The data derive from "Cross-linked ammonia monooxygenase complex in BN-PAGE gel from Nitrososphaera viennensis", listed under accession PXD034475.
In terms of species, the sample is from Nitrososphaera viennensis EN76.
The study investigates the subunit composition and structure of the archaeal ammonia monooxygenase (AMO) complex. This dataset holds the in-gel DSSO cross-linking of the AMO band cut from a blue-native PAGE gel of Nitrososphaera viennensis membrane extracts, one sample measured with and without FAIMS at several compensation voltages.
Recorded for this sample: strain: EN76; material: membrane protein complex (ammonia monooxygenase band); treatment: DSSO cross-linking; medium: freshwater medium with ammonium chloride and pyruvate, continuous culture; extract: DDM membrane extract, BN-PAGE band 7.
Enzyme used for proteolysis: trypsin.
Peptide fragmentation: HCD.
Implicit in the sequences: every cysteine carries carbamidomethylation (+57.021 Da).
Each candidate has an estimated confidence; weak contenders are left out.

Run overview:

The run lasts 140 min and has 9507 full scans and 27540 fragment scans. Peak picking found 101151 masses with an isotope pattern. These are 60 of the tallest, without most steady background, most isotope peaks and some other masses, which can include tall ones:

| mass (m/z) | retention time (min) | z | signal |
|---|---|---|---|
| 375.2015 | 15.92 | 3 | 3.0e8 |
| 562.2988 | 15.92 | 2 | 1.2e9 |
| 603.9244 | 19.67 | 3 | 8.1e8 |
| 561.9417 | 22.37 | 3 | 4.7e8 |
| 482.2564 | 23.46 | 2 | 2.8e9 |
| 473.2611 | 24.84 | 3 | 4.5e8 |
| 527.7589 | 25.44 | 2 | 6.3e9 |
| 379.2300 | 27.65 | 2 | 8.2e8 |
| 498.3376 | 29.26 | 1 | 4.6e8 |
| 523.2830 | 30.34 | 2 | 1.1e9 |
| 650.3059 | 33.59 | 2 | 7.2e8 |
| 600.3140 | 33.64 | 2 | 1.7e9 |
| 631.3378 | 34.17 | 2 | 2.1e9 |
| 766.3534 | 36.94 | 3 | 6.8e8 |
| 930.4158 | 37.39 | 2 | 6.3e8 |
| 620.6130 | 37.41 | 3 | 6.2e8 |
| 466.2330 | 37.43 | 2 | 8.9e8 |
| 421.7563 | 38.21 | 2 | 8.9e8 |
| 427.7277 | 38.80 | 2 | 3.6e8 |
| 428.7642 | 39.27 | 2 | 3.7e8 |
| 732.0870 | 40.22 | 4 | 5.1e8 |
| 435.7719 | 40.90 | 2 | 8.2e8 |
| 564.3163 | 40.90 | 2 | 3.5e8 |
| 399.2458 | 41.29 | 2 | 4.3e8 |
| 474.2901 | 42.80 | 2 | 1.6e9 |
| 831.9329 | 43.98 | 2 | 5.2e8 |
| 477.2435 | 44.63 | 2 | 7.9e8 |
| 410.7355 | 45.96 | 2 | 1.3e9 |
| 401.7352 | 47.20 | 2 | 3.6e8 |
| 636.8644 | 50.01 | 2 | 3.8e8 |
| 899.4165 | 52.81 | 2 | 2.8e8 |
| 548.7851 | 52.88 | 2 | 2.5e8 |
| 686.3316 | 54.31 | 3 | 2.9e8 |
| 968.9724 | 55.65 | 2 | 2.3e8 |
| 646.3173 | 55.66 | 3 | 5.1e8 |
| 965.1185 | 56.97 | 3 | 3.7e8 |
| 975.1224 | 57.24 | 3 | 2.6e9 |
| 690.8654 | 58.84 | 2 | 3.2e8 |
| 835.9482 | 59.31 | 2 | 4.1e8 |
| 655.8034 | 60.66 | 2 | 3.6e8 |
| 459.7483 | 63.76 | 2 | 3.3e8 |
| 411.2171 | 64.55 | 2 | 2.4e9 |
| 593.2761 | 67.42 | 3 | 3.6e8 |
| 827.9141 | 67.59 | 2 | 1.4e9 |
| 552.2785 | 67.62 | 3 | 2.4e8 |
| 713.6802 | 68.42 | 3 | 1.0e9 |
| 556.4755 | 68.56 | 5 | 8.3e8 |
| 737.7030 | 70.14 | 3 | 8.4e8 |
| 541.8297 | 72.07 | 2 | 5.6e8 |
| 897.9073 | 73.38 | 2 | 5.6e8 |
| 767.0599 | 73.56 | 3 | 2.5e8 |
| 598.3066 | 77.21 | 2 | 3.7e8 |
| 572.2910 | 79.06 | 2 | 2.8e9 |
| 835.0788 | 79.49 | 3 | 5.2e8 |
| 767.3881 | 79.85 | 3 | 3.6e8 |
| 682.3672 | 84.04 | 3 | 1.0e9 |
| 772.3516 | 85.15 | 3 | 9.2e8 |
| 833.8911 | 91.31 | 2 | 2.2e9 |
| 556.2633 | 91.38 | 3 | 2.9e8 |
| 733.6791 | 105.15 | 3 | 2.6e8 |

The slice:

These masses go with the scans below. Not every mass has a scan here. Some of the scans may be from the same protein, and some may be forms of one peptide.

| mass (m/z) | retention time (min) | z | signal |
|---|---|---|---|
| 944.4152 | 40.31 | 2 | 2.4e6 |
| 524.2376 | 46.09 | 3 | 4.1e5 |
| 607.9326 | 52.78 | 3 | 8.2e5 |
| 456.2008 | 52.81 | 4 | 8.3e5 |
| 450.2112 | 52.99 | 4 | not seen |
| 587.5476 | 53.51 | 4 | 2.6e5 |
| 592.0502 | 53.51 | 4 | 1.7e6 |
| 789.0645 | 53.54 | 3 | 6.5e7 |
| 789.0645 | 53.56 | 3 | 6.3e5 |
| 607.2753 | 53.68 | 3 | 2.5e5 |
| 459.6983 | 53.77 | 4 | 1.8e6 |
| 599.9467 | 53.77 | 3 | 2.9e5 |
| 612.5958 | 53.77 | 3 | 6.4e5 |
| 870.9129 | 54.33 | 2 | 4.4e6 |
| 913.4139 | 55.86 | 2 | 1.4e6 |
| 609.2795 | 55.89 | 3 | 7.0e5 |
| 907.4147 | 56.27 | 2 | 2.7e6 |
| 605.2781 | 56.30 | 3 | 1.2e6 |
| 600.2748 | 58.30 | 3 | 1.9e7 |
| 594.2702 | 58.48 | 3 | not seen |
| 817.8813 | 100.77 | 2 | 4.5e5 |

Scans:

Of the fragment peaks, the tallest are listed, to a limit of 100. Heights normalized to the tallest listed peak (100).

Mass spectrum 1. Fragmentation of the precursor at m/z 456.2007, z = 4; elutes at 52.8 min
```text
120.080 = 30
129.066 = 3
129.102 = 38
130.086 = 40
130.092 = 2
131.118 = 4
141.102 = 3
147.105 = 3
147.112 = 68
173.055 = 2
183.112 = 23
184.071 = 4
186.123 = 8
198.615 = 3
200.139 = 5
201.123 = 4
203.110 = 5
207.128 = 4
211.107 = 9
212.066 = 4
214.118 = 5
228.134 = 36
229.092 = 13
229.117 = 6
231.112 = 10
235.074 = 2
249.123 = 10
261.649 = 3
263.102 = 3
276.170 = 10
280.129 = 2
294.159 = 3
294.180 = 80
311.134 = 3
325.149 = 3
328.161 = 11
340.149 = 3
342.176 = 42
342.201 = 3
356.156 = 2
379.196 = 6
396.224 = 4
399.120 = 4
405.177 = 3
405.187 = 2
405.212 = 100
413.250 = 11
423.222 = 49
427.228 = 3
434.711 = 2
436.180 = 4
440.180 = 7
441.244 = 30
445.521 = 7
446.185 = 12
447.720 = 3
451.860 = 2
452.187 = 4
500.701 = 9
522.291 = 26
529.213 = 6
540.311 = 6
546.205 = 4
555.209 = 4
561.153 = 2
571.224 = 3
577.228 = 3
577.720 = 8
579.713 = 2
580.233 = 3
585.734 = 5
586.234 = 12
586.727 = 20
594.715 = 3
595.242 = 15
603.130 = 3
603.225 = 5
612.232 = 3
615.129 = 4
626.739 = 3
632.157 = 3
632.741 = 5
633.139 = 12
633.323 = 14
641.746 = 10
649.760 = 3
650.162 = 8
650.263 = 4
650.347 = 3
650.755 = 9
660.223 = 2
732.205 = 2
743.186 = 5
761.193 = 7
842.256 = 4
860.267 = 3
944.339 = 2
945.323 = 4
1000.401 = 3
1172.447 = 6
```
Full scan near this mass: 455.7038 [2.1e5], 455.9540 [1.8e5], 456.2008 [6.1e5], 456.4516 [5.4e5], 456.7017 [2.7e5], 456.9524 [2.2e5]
First choice: INNVVSM(ox)SDGDQVEFK with an aluminium ion in place of three protons (+23.958 Da); the site is not settled
Confidence: very likely
Source protein: Uncharacterized protein (NVIE_016740, A0A060HS03)
Fragment ions: imm. F 120.080; y1-H2O 129.102; y1-NH3 130.086; y1 147.112; internal-GD 173.055; internal-NV-CO 186.123; a2 200.139; internal-VE-CO 201.123; y3-H2O^2 203.110; b2-NH3 211.107; internal-NV 214.118; b2 228.134; internal-NN 229.092; internal-VE 229.117; internal-SM(ox) 235.074; y4^2 261.649; y2-H2O 276.170; y2 294.180; b3-NH3 325.149; internal-NNV 328.161; b3 342.176; y3-H2O 405.212; a4 413.250; y3 423.222; internal-NNVV 427.228; b4 441.244; y4 522.291; b5 540.311; y11-H2O^2 632.741; y5-NH3 633.323; y11^2 641.746; y5 650.347; b9 1000.401; b11 1172.447

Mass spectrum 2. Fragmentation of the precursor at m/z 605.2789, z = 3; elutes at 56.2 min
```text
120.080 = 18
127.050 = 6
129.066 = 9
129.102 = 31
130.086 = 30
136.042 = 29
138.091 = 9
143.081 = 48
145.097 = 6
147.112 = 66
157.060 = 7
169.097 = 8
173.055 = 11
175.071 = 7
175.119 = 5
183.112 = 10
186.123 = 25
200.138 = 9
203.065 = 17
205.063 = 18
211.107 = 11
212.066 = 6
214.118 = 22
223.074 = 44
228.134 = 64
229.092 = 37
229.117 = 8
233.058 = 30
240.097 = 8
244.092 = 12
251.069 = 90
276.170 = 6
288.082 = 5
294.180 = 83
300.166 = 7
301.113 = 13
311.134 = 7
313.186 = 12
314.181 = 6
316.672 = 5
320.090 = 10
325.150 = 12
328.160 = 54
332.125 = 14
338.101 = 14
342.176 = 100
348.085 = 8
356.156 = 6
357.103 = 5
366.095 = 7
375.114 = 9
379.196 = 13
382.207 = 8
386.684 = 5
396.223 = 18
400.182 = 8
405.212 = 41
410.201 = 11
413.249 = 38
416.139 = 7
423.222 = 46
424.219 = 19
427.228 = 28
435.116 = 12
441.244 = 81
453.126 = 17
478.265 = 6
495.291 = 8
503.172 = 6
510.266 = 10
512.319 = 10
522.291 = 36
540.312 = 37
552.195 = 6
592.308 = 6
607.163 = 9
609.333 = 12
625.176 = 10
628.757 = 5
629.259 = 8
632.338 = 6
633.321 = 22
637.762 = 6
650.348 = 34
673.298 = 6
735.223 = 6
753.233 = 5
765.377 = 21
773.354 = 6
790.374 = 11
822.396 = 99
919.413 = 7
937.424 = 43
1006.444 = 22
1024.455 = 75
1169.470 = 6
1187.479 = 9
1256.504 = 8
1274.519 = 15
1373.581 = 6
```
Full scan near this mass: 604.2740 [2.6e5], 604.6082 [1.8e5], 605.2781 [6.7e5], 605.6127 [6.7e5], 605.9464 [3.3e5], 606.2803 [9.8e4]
Relative to scan 1, the neutral mass is about 7.96 Da lighter. Recurring here: scan 1's b3, b4, b5, y1, y2, y3, y4 and y5. Moved by the same mass, divided by the ion's charge: that scan's y11^2 to 637.762.
First choice: INNVVSM(diox)SDGDQVEFK
Confidence: very likely
Source protein: Uncharacterized protein (NVIE_016740, A0A060HS03)
Fragment ions: imm. F 120.080; y1-H2O 129.102; y1-NH3 130.086; y1 147.112; internal-DG 173.055; internal-SD-CO 175.071; internal-NV-CO 186.123; a2 200.138; internal-SD 203.065; b2-NH3 211.107; internal-NV 214.118; internal-SM(diox)-CO 223.074; b2 228.134; internal-NN 229.092; internal-VE 229.117; internal-SM(diox)-H2O 233.058; internal-DQ 244.092; internal-SM(diox) 251.069; y2-H2O 276.170; internal-DGD 288.082; y2 294.180; internal-GDQ 301.113; internal-NVV 313.186; a3 314.181; y5-H2O^2 316.672; internal-SM(diox)S-H2O 320.090; b3-NH3 325.150; internal-NNV 328.160; internal-SM(diox)S 338.101; b3 342.176; internal-M(diox)SD-H2O 348.085; internal-M(diox)SD 366.095; internal-SDGD 375.114; internal-GDQV 400.182; y3-H2O 405.212; a4 413.249; internal-DGDQ 416.139; y3 423.222; b4-NH3 424.219; internal-NNVV 427.228; b4 441.244; internal-SM(diox)SD 453.126; a5 512.319; y4 522.291; b5 540.312; b6-H2O 609.333; y11-H2O^2 628.757; y11-H2O^2 iso1 629.259; y5-H2O 632.338; y5-NH3 633.321; y11^2 637.762; y5 650.348; y6 765.377; b7-NH3 773.354; b7 790.374; y7 822.396; y8-H2O 919.413; y8 937.424; y9-H2O 1006.444; y9 1024.455; y10-H2O 1169.470; y10 1187.479; y11-H2O 1256.504; y11 1274.519; y12 1373.581

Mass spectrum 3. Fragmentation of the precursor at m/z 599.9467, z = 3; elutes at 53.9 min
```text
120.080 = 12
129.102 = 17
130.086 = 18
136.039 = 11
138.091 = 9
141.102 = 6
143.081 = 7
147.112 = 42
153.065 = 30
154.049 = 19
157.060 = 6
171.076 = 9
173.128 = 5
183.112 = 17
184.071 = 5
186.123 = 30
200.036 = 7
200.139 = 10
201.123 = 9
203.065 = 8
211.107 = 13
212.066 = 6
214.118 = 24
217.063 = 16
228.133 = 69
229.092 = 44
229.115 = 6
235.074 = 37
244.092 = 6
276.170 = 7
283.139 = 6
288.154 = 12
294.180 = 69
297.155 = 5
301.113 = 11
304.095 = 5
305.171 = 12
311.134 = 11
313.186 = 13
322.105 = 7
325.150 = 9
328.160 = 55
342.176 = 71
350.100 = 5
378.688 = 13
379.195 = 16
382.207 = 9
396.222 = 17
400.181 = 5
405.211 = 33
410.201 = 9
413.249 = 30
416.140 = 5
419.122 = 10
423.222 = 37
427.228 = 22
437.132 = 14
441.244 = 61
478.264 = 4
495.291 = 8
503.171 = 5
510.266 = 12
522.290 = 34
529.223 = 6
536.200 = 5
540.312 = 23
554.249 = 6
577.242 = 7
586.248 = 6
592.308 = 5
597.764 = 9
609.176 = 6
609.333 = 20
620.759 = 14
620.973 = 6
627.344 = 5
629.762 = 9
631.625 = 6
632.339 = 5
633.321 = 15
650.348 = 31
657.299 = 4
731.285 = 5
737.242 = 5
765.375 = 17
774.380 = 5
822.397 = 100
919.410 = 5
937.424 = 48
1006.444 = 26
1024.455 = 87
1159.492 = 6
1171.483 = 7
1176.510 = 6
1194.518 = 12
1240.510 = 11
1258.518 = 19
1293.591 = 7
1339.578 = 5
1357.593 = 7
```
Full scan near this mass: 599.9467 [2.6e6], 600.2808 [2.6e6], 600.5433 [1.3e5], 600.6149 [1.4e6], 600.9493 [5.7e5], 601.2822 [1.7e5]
Relative to scan 1, this peptide measures about 23.96 Da lighter. The peaks in common include that scan's b3, b4, b5, y1, y2, y3, y4 and y5. Shifted by that mass, divided by the ion's charge: scan 1's y11^2 to 629.762.
First choice: INNVVSM(ox)SDGDQVEFK
Confidence: near certain
Source protein: Uncharacterized protein (NVIE_016740, A0A060HS03)
Fragment ions: imm. F 120.080; y1-H2O 129.102; y1-NH3 130.086; y1 147.112; internal-NV-CO 186.123; a2 200.139; internal-VE-CO 201.123; internal-SD 203.065; b2-NH3 211.107; internal-NV 214.118; internal-SM(ox)-H2O 217.063; b2 228.133; internal-NN 229.092; internal-VE 229.115; internal-SM(ox) 235.074; internal-DQ 244.092; y2-H2O 276.170; y2 294.180; internal-GDQ 301.113; internal-SM(ox)S-H2O 304.095; internal-NVV 313.186; internal-SM(ox)S 322.105; b3-NH3 325.150; internal-NNV 328.160; b3 342.176; internal-M(ox)SD 350.100; internal-GDQV 400.181; y3-H2O 405.211; a4 413.249; internal-DGDQ 416.140; y3 423.222; internal-NNVV 427.228; internal-SM(ox)SD 437.132; b4 441.244; y4 522.290; b5 540.312; y10-CH4SO^2 554.249; y10-H2O^2 577.242; y10^2 586.248; y11-CH4SO^2 597.764; b6-H2O 609.333; y11-H2O^2 620.759; b6 627.344; y11^2 629.762; y5-H2O 632.339; y5-NH3 633.321; y5 650.348; y6 765.375; b7 774.380; y7 822.397; y8-H2O 919.410; y8 937.424; y9-H2O 1006.444; y9 1024.455; y10 1171.483; y11-CH4SO 1194.518; y11-H2O 1240.510; y11 1258.518; y12-CH4SO 1293.591; y12-H2O 1339.578; y12 1357.593

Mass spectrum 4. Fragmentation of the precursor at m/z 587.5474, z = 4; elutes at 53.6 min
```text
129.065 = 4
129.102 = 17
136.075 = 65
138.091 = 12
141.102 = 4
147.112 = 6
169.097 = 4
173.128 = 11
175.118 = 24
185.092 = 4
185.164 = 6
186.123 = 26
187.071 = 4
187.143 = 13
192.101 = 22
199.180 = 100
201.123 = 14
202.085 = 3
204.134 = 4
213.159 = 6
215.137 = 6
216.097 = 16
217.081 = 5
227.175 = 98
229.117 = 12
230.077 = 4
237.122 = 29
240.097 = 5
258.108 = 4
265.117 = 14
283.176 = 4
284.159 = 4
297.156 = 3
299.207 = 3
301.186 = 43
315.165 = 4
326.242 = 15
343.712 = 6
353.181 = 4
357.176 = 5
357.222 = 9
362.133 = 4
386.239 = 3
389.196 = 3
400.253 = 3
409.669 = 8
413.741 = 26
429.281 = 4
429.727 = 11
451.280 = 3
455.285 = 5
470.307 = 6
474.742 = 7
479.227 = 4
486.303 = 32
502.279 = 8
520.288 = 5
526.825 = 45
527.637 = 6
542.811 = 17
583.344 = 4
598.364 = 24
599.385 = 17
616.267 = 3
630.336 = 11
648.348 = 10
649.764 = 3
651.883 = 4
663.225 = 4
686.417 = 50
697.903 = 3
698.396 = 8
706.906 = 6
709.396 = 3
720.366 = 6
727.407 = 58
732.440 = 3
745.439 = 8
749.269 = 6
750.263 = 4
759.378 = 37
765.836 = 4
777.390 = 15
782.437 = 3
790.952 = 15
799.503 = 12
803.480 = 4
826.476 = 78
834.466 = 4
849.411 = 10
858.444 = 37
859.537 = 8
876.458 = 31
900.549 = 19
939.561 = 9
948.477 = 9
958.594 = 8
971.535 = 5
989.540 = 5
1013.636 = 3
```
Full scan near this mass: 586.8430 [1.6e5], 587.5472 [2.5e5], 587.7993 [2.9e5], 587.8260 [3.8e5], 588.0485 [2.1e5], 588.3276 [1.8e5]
First choice: YTDNGESPAQT(-h2o)STITISIGKPGK
Confidence: long shot
Also possible: YTDNGESPAQTST(-h2o)ITISIGKPGK - long shot; YTDNGESPAQTS(-h2o)TITISIGKPGK - long shot
Source protein: Uncharacterized protein (NVIE_016740, A0A060HS03), if the peptide is right
Fragment ions for the first candidate: y1-H2O 129.102; imm. Y 136.075; y1 147.112; y2-H2O 186.123; y2 204.134; a2 237.122; b2 265.117; y3-H2O 283.176; y3-NH3 284.159; internal-PAQ 297.156; internal-IGK 299.207; y3 301.186; y7^2 343.712; b3-H2O 362.133; internal-SIGK 386.239; y8^2 400.253; y4 429.281; y5 486.303; y16^3 527.637; y6 599.385; b6-NH3 663.225; y7 686.417; y14-H2O^2 697.903; y14-NH3^2 698.396; y14^2 706.906; b7-H2O 749.269; y16-NH3^2 782.437; y16^2 790.952; y8 799.503; y17^2 834.466; y9 900.549; y10 1013.636

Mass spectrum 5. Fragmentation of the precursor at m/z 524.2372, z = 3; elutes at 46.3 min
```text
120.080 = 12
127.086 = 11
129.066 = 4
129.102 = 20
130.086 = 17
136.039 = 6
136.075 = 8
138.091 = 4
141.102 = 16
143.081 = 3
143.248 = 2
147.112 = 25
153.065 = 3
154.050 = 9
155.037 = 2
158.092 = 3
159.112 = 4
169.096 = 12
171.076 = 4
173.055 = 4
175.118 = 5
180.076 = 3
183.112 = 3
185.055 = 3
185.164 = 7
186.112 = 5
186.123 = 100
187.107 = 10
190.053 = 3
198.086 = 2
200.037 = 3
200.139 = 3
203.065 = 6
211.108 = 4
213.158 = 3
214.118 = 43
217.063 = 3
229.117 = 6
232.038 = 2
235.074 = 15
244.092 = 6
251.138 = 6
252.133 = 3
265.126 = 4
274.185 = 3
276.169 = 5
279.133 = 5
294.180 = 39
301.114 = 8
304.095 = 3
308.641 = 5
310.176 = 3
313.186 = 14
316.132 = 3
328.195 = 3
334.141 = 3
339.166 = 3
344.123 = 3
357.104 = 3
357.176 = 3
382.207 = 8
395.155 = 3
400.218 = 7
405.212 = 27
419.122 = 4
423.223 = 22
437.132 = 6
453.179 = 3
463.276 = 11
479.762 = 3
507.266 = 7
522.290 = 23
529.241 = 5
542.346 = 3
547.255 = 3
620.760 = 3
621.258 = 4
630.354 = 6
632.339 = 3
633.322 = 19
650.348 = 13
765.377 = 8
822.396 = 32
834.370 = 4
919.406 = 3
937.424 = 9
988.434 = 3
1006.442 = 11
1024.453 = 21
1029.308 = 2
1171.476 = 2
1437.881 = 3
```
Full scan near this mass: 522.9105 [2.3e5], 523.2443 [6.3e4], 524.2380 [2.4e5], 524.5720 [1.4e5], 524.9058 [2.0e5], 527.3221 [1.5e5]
Relative to scan 3, the neutral mass is about 227.13 Da lighter. Shared peaks include scan 3's y2, y3, y4, y5, y6, y7, y8 and y9. Shifted by that mass: scan 3's b4 to 214.118 (b2 here), b5 to 313.186 (b3 here), b6 to 400.218 (b4 here), b7 to 547.255 (b5 here).
First choice: NVVSM(ox)SDGDQVEFK
Confidence: near certain
Source protein: Uncharacterized protein (NVIE_016740, A0A060HS03)
Fragment ions: imm. F 120.080; y1-H2O 129.102; y1-NH3 130.086; y1 147.112; internal-VS-CO 159.112; internal-VS-H2O 169.096; internal-DG 173.055; internal-SD-H2O 185.055; a2 186.123; internal-VS 187.107; internal-SD 203.065; internal-VE-H2O 211.108; b2 214.118; internal-SM(ox)-H2O 217.063; internal-VE 229.117; internal-SM(ox) 235.074; internal-DQ 244.092; y2-H2O 276.169; y2 294.180; internal-GDQ 301.114; b3 313.186; internal-VSM(ox)-H2O 316.132; internal-VSM(ox) 334.141; internal-QVE-H2O 339.166; internal-QVE 357.176; b4-H2O 382.207; b4 400.218; y3-H2O 405.212; y3 423.223; internal-SM(ox)SD 437.132; y4 522.290; b5-H2O 529.241; b5 547.255; y11-H2O^2 620.760; y11-H2O^2 iso1 621.258; y5-H2O 632.339; y5-NH3 633.322; y5 650.348; y6 765.377; y7 822.396; y8-H2O 919.406; y8 937.424; y9-H2O 1006.442; y9 1024.453

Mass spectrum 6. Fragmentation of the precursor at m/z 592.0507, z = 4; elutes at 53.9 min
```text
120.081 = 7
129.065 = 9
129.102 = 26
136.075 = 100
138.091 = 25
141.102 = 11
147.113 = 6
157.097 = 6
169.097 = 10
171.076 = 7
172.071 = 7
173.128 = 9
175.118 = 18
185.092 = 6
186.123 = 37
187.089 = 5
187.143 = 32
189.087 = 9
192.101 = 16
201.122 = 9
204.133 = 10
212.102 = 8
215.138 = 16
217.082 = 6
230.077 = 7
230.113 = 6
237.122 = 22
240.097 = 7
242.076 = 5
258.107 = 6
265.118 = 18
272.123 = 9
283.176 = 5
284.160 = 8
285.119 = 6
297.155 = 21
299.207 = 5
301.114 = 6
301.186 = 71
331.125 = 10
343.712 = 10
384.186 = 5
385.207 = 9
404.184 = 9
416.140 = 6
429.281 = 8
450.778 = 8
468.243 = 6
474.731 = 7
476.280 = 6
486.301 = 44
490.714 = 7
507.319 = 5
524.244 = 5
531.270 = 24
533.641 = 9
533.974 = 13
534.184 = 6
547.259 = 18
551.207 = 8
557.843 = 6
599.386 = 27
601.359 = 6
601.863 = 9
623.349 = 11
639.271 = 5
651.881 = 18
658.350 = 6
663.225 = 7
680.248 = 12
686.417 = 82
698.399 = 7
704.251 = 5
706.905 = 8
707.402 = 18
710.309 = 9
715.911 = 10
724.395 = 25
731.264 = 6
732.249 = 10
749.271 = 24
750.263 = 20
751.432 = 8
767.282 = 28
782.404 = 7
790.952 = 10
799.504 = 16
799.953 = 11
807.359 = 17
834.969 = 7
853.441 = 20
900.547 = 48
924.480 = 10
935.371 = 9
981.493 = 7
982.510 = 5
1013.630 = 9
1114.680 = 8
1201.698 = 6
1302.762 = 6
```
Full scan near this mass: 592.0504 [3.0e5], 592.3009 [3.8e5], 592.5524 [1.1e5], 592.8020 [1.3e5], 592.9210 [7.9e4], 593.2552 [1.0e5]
First choice: YTDNGESPAQTSTITISIGKPGK
Confidence: near certain
Source protein: Uncharacterized protein (NVIE_016740, A0A060HS03)
Fragment ions: y1-H2O 129.102; imm. Y 136.075; internal-PA-CO 141.102; y1 147.113; internal-SP-CO 157.097; internal-PA 169.097; internal-TS-H2O 171.076; internal-NG 172.071; internal-IS-CO 173.128; internal-SP 185.092; y2-H2O 186.123; internal-TI-CO 187.143; internal-TS 189.087; internal-IS 201.122; y2 204.133; internal-QT-H2O 212.102; internal-TI 215.138; internal-TD 217.082; internal-DN 230.077; internal-QT 230.113; a2 237.122; b2 265.118; y3-H2O 283.176; y3-NH3 284.160; internal-PAQ 297.155; internal-IGK 299.207; internal-NGE 301.114; y3 301.186; internal-TDN 331.125; y7^2 343.712; internal-SPAQ 384.186; internal-DNGE 416.140; y4 429.281; y9^2 450.778; y5 486.301; y10^2 507.319; y16^3 533.641; y16^3 iso1 533.974; b5-NH3 534.184; b5 551.207; y11^2 557.843; y6 599.386; y12^2 601.359; y12^2 iso1 601.863; y13^2 651.881; b6-NH3 663.225; b6 680.248; y7 686.417; y14-H2O^2 706.905; y14-NH3^2 707.402; y14^2 715.911; b7-H2O 749.271; y15^2 751.432; b7 767.282; y16-H2O^2 790.952; y8 799.504; y16^2 799.953; y9 900.547; b9 935.371; y10 1013.630; y11 1114.680; y13 1302.762

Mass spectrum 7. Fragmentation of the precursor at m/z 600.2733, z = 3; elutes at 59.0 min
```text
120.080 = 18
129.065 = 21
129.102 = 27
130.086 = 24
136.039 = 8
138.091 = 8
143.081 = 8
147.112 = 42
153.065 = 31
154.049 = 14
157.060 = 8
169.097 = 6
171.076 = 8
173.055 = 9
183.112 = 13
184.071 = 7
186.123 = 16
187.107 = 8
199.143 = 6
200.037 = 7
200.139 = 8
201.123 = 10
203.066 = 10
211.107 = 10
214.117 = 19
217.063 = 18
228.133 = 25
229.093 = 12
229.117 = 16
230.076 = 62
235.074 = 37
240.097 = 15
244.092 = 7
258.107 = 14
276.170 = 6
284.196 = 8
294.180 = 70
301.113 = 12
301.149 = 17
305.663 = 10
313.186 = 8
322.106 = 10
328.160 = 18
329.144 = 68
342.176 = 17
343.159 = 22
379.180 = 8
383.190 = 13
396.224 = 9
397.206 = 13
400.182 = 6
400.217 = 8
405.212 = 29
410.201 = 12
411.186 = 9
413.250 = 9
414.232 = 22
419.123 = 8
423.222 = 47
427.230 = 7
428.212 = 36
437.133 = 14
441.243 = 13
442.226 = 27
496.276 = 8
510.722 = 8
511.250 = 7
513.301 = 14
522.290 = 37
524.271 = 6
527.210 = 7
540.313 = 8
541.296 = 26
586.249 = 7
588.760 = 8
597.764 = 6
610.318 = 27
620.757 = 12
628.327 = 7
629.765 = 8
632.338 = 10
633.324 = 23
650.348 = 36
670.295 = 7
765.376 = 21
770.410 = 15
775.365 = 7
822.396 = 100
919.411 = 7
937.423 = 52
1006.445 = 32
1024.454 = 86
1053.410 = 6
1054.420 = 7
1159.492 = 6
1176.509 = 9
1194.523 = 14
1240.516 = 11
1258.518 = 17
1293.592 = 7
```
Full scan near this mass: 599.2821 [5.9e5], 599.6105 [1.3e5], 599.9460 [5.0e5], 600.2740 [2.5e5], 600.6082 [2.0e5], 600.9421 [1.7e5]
Relative to scan 3, this peptide measures about 0.98 Da heavier. The peaks in common include scan 3's y5, y6, y7, y8, y9, y10^2, y11 and y11^2. Moved by the same mass: that scan's b3 to 343.159, b4 to 442.226, b5 to 541.296, b6 to 628.327, b7 to 775.365.
First choice: INN(deam)VVSM(ox)SDGDQVEFK
Confidence: likely
Also possible: IN(deam)NVVSM(ox)SDGDQVEFK - long shot
Source protein: Uncharacterized protein (NVIE_016740, A0A060HS03)
Fragment ions for the first candidate: imm. F 120.080; y1-H2O 129.102; y1-NH3 130.086; y1 147.112; internal-VS-H2O 169.097; internal-DG 173.055; internal-VS 187.107; internal-VV 199.143; a2 200.139; internal-VE-CO 201.123; internal-SD 203.066; b2-NH3 211.107; internal-SM(ox)-H2O 217.063; b2 228.133; internal-VE 229.117; internal-NN(deam) 230.076; internal-SM(ox) 235.074; internal-DQ 244.092; y2-H2O 276.170; y2 294.180; internal-GDQ 301.113; internal-SM(ox)S 322.106; internal-NN(deam)V 329.144; b3 343.159; y6^2 383.190; internal-GDQV 400.182; y3-H2O 405.212; a4 414.232; y3 423.222; internal-NN(deam)VV 428.212; internal-SM(ox)SD 437.133; b4 442.226; a5 513.301; y4 522.290; b5-NH3 524.271; b5 541.296; y10^2 586.249; y11-CH4SO^2 597.764; b6-H2O 610.318; y11-H2O^2 620.757; b6 628.327; y11^2 629.765; y5-H2O 632.338; y5-NH3 633.324; y5 650.348; y12-H2O^2 670.295; y6 765.376; b7 775.365; y7 822.396; y8-H2O 919.411; y8 937.423; y9-H2O 1006.445; y9 1024.454; y11-CH4SO 1194.523; y11-H2O 1240.516; y11 1258.518; y12-CH4SO 1293.592

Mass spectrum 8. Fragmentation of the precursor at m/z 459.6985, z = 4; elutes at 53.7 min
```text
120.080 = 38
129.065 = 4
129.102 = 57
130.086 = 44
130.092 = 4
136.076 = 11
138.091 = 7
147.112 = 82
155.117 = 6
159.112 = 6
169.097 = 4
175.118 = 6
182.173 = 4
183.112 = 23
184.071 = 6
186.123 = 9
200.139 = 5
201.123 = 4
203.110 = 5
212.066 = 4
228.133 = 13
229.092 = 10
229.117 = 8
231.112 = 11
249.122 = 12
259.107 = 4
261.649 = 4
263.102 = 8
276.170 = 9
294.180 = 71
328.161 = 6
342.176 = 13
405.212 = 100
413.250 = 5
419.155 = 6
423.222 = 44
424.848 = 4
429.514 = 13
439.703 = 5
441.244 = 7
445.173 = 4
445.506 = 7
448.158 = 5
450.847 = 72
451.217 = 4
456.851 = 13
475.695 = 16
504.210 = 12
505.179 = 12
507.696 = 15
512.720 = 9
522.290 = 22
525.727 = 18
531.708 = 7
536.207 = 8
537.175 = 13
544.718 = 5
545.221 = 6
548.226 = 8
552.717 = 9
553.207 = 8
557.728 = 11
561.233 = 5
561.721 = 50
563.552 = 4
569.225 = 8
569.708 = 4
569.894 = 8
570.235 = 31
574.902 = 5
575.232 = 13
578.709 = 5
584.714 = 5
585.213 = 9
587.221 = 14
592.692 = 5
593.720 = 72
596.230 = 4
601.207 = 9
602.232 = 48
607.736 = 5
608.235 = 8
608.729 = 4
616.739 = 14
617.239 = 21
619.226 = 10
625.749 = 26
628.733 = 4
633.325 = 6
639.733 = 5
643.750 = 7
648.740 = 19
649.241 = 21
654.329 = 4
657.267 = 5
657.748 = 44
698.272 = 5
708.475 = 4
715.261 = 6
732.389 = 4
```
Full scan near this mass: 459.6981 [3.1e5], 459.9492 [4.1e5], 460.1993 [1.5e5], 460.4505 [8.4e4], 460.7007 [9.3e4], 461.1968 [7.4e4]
Against scan 3, the neutral mass is about 37.95 Da heavier. Shared peaks include that scan's b2, b3, b4, y1, y2, y3 and y4. Moved by the same mass, divided by the ion's charge: scan 3's y11^2 to 648.740.
First choice: INNVVSM(ox)SDGDQVEFK with a calcium ion in place of two protons (+37.947 Da) (unlocalised)
Confidence: very likely
Source protein: Uncharacterized protein (NVIE_016740, A0A060HS03)
Fragment ions: imm. F 120.080; y1-H2O 129.102; y1-NH3 130.086; y1 147.112; a2 200.139; y3-H2O^2 203.110; b2 228.133; y4^2 261.649; y2-H2O 276.170; y2 294.180; internal-NNV 328.161; b3 342.176; y3-H2O 405.212; a4 413.250; y3 423.222; b4 441.244; y4 522.290; y9^2 531.708; y11-CH4SO^2 616.739; y5-NH3 633.325; y11-H2O^2 639.733; y11^2 648.740; y11^2 iso1 649.241; y12^2 698.272

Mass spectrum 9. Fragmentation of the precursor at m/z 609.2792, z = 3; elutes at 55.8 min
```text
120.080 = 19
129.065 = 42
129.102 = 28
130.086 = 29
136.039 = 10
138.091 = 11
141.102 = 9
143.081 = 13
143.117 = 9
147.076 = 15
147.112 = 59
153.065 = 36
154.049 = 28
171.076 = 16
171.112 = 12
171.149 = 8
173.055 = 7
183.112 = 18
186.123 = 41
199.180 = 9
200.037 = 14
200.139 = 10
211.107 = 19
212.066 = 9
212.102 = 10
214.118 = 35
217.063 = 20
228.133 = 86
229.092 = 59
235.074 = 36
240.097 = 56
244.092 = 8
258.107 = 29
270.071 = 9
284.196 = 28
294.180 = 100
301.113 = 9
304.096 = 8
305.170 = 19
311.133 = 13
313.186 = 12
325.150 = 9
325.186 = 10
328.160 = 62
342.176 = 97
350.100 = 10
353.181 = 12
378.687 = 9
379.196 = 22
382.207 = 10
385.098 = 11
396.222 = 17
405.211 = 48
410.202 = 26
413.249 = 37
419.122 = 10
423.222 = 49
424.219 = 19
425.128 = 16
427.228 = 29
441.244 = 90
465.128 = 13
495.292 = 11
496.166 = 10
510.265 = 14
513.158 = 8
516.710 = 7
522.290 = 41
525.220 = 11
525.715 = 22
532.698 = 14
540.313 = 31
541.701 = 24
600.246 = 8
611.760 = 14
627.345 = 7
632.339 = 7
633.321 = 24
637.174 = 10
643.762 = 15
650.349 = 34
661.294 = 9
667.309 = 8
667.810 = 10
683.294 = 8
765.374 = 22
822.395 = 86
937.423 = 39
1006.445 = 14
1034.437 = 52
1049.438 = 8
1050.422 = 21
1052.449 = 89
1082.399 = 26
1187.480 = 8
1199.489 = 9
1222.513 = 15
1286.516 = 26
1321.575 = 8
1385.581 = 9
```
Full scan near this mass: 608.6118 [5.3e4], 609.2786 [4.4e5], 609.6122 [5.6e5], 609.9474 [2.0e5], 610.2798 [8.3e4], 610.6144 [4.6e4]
Relative to scan 3, this peptide measures about 28.00 Da heavier. The peaks in common include scan 3's y1, y2, y3, y4, y5, y6, y7 and y8. Moved by the same mass, divided by the ion's charge: that scan's y9 to 1052.449, y10 to 1199.489, y10^2 to 600.246, y11 to 1286.516, y11^2 to 643.762.
First choice: INNVVSM(ox)S(fo)DGDQVEFK
Confidence: very likely
Source protein: Uncharacterized protein (NVIE_016740, A0A060HS03)
Fragment ions: imm. F 120.080; y1-H2O 129.102; y1-NH3 130.086; y1 147.112; internal-DG 173.055; internal-NV-CO 186.123; a2 200.139; b2-NH3 211.107; internal-NV 214.118; internal-SM(ox)-H2O 217.063; b2 228.133; internal-NN 229.092; internal-SM(ox) 235.074; internal-DQ 244.092; y2 294.180; internal-GDQ 301.113; internal-NVV 313.186; b3-NH3 325.150; internal-NNV 328.160; b3 342.176; internal-SM(ox)S(fo) 350.100; y3-H2O 405.211; a4 413.249; y3 423.222; b4-NH3 424.219; internal-NNVV 427.228; b4 441.244; internal-SM(ox)S(fo)D 465.128; y4 522.290; b5 540.313; y10^2 600.246; y11-CH4SO^2 611.760; b6 627.345; y5-H2O 632.339; y5-NH3 633.321; y11^2 643.762; y5 650.349; y6 765.374; y7 822.395; y8 937.423; y9-H2O 1034.437; y9 1052.449; y10 1199.489; y11-CH4SO 1222.513; y11 1286.516; y12 1385.581

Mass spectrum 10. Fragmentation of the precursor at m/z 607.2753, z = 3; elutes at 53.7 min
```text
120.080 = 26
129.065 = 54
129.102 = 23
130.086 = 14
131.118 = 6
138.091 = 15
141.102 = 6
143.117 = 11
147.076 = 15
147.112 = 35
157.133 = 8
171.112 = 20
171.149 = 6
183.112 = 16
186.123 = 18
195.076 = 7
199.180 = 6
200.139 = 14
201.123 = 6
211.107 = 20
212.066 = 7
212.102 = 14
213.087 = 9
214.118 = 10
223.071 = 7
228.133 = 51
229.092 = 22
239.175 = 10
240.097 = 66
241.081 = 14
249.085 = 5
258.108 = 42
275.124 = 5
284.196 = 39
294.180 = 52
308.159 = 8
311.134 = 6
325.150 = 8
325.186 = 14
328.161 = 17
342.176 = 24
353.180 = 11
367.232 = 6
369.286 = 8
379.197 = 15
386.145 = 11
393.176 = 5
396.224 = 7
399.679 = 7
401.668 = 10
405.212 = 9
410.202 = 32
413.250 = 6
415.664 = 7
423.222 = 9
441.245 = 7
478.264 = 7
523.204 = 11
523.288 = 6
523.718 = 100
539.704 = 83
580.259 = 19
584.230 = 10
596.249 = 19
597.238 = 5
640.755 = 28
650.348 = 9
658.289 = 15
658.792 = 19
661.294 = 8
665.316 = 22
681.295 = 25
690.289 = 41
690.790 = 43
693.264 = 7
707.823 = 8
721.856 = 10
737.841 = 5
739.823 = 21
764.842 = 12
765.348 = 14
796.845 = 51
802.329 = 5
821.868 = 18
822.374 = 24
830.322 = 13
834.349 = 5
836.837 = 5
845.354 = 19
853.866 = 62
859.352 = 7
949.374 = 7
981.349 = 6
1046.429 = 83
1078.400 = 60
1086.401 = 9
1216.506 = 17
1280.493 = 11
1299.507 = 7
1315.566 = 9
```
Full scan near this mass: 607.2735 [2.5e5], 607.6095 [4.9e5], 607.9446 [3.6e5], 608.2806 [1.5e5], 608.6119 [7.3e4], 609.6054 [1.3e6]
Relative to scan 3, this peptide measures about 21.99 Da heavier. The peaks in common include scan 3's b2, b3, b4, y1, y2, y3 and y5. Shifted by that mass, divided by the ion's charge: that scan's y9 to 1046.429, y10^2 to 597.238, y11 to 1280.493, y11^2 to 640.755.
First choice: INNVVSM(ox)SDGDQVEFK with a sodium ion in place of a proton (+21.982 Da) (unlocalised)
Confidence: very likely
Source protein: Uncharacterized protein (NVIE_016740, A0A060HS03)
Fragment ions: imm. F 120.080; y1-H2O 129.102; y1-NH3 130.086; y1 147.112; a2 200.139; b2-NH3 211.107; b2 228.133; y2 294.180; b3-NH3 325.150; internal-NNV 328.161; b3 342.176; y3-H2O 405.212; a4 413.250; y3 423.222; b4 441.245; b5-NH3 523.288; y9^2 523.718; y10^2 597.238; y11^2 640.755; y5 650.348; y12-CH4SO^2 658.289; y12-CH4SO^2 iso1 658.792; y12^2 690.289; y12^2 iso1 690.790; y13-CH4SO^2 707.823; y13^2 739.823; y14-CH4SO^2 764.842; y14-CH4SO^2 iso1 765.348; y14^2 796.845; y15-CH4SO^2 821.868; y15-CH4SO^2 iso1 822.374; y15-NH3^2 845.354; y15^2 853.866; y9 1046.429; y11-CH4SO 1216.506; y11 1280.493; y12-CH4SO 1315.566

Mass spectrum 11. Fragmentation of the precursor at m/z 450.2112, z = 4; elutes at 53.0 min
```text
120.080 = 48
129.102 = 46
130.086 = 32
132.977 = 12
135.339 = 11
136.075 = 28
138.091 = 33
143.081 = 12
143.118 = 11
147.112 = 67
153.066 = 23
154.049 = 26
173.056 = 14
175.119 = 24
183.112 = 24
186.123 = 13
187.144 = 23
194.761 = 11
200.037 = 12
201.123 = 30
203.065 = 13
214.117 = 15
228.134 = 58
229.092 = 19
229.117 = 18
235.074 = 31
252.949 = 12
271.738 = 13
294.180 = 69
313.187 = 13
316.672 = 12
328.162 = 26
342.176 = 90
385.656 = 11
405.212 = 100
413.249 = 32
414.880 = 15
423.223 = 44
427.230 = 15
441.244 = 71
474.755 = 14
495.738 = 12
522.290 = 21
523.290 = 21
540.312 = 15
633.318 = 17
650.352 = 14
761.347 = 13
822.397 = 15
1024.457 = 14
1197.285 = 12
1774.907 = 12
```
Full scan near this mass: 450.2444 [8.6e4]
Same neutral mass as scan 3, at another charge. Recurring here: that scan's b5, y1, y2, y3, y4, y5, y7 and y9.
First choice: INNVVSM(ox)SDGDQVEFK
Confidence: near certain
Source protein: Uncharacterized protein (NVIE_016740, A0A060HS03)
Fragment ions: imm. F 120.080; y1-H2O 129.102; y1-NH3 130.086; y1 147.112; internal-DG 173.056; internal-NV-CO 186.123; internal-VE-CO 201.123; internal-SD 203.065; internal-NV 214.117; b2 228.134; internal-NN 229.092; internal-VE 229.117; internal-SM(ox) 235.074; y2 294.180; internal-NVV 313.187; y5-H2O^2 316.672; internal-NNV 328.162; b3 342.176; y3-H2O 405.212; a4 413.249; y3 423.223; internal-NNVV 427.230; b4 441.244; y4 522.290; b5-NH3 523.290; b5 540.312; y5-NH3 633.318; y5 650.352; y7 822.397; y9 1024.457

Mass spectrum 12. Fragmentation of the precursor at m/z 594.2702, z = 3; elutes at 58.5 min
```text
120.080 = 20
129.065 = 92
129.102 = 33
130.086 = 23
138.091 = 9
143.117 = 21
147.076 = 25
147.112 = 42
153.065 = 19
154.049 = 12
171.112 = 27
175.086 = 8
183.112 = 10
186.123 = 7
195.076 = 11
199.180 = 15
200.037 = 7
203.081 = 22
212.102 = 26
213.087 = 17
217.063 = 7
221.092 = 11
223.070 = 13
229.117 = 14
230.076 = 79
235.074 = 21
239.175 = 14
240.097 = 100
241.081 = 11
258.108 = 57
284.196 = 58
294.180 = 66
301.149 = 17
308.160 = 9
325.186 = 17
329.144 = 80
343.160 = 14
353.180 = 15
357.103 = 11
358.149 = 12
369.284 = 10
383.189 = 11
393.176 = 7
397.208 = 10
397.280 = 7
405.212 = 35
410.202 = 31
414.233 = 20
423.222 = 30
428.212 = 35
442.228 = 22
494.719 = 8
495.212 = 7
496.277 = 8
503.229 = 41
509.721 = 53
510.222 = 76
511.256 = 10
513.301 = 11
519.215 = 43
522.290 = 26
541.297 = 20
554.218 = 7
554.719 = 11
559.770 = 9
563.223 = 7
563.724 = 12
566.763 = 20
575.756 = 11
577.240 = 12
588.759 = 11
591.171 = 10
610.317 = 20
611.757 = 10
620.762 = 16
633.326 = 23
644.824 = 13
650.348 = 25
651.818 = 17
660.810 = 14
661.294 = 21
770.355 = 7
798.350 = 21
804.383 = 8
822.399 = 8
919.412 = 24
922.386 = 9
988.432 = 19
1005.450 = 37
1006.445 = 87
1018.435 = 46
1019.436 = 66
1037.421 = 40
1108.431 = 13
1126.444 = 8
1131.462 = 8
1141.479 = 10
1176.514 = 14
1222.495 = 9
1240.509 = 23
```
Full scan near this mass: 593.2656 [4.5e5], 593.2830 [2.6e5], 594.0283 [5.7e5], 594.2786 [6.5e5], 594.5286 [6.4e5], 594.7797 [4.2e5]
First choice: INN(-nh3)VVSM(ox)SDGDQVEFK
Confidence: long shot
Also possible: IN(-nh3)NVVSM(ox)SDGDQVEFK - long shot
Source protein: Uncharacterized protein (NVIE_016740, A0A060HS03), if the peptide is right
Fragment ions for the first candidate: imm. F 120.080; y1-H2O 129.102; y1-NH3 130.086; y1 147.112; y2 294.180; internal-DQV 343.160; y6^2 383.189; y3-H2O 405.212; internal-NN(-nh3)VV 410.202; y3 423.222; y4 522.290; y10-H2O^2 577.240; b6 610.317; y11-H2O^2 620.762; y5-NH3 633.326; y5 650.348; y7-H2O 804.383; y7 822.399; y8-H2O 919.412; y9-H2O 1006.445; b11 1131.462; y11-H2O 1240.509

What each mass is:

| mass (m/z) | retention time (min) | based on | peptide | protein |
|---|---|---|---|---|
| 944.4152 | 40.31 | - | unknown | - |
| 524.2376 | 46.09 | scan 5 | NVVSM(ox)SDGDQVEFK | Uncharacterized protein (A0A060HS03) |
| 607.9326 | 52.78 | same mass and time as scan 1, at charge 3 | INNVVSM(ox)SDGDQVEFK and an aluminium ion in place of three protons (+23.958 Da), position not fixed by the fragments | Uncharacterized protein (A0A060HS03) |
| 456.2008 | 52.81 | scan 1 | INNVVSM(ox)SDGDQVEFK, carrying an aluminium ion in place of three protons (+23.958 Da) at an undetermined site | Uncharacterized protein (A0A060HS03) |
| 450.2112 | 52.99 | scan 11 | INNVVSM(ox)SDGDQVEFK | Uncharacterized protein (A0A060HS03) |
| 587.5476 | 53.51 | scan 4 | YTDNGESPAQT(-h2o)STITISIGKPGK (only a guess) | Uncharacterized protein (A0A060HS03), if the peptide is right |
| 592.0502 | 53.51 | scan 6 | YTDNGESPAQTSTITISIGKPGK | Uncharacterized protein (A0A060HS03) |
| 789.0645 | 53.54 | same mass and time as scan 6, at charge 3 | YTDNGESPAQTSTITISIGKPGK | Uncharacterized protein (A0A060HS03) |
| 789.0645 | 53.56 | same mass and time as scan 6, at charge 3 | YTDNGESPAQTSTITISIGKPGK | Uncharacterized protein (A0A060HS03) |
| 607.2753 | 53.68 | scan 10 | INNVVSM(ox)SDGDQVEFK + a sodium ion in place of a proton (+21.982 Da) (site open) | Uncharacterized protein (A0A060HS03) |
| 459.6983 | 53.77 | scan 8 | INNVVSM(ox)SDGDQVEFK plus a calcium ion in place of two protons (+37.947 Da), site not determined | Uncharacterized protein (A0A060HS03) |
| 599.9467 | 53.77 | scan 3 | INNVVSM(ox)SDGDQVEFK | Uncharacterized protein (A0A060HS03) |
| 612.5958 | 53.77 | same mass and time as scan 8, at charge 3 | INNVVSM(ox)SDGDQVEFK + a calcium ion in place of two protons (+37.947 Da) (site open) | Uncharacterized protein (A0A060HS03) |
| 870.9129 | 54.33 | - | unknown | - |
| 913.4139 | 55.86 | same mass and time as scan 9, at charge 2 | INNVVSM(ox)S(fo)DGDQVEFK | Uncharacterized protein (A0A060HS03) |
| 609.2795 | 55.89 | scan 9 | INNVVSM(ox)S(fo)DGDQVEFK | Uncharacterized protein (A0A060HS03) |
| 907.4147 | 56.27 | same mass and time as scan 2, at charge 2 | INNVVSM(diox)SDGDQVEFK | Uncharacterized protein (A0A060HS03) |
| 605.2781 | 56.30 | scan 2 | INNVVSM(diox)SDGDQVEFK | Uncharacterized protein (A0A060HS03) |
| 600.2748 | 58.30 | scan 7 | INN(deam)VVSM(ox)SDGDQVEFK (site uncertain) | Uncharacterized protein (A0A060HS03) |
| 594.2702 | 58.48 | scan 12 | INN(-nh3)VVSM(ox)SDGDQVEFK (only a guess) | Uncharacterized protein (A0A060HS03), if the peptide is right |
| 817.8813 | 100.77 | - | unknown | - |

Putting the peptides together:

- Scans 1, 2, 3, 5, 6, 7, 8, 9, 10 and 11: 3 peptides of Uncharacterized protein (NVIE_016740, A0A060HS03). These scans cover residues 558-596 of its 1202 residues. Scans 4 and 12 may belong here too.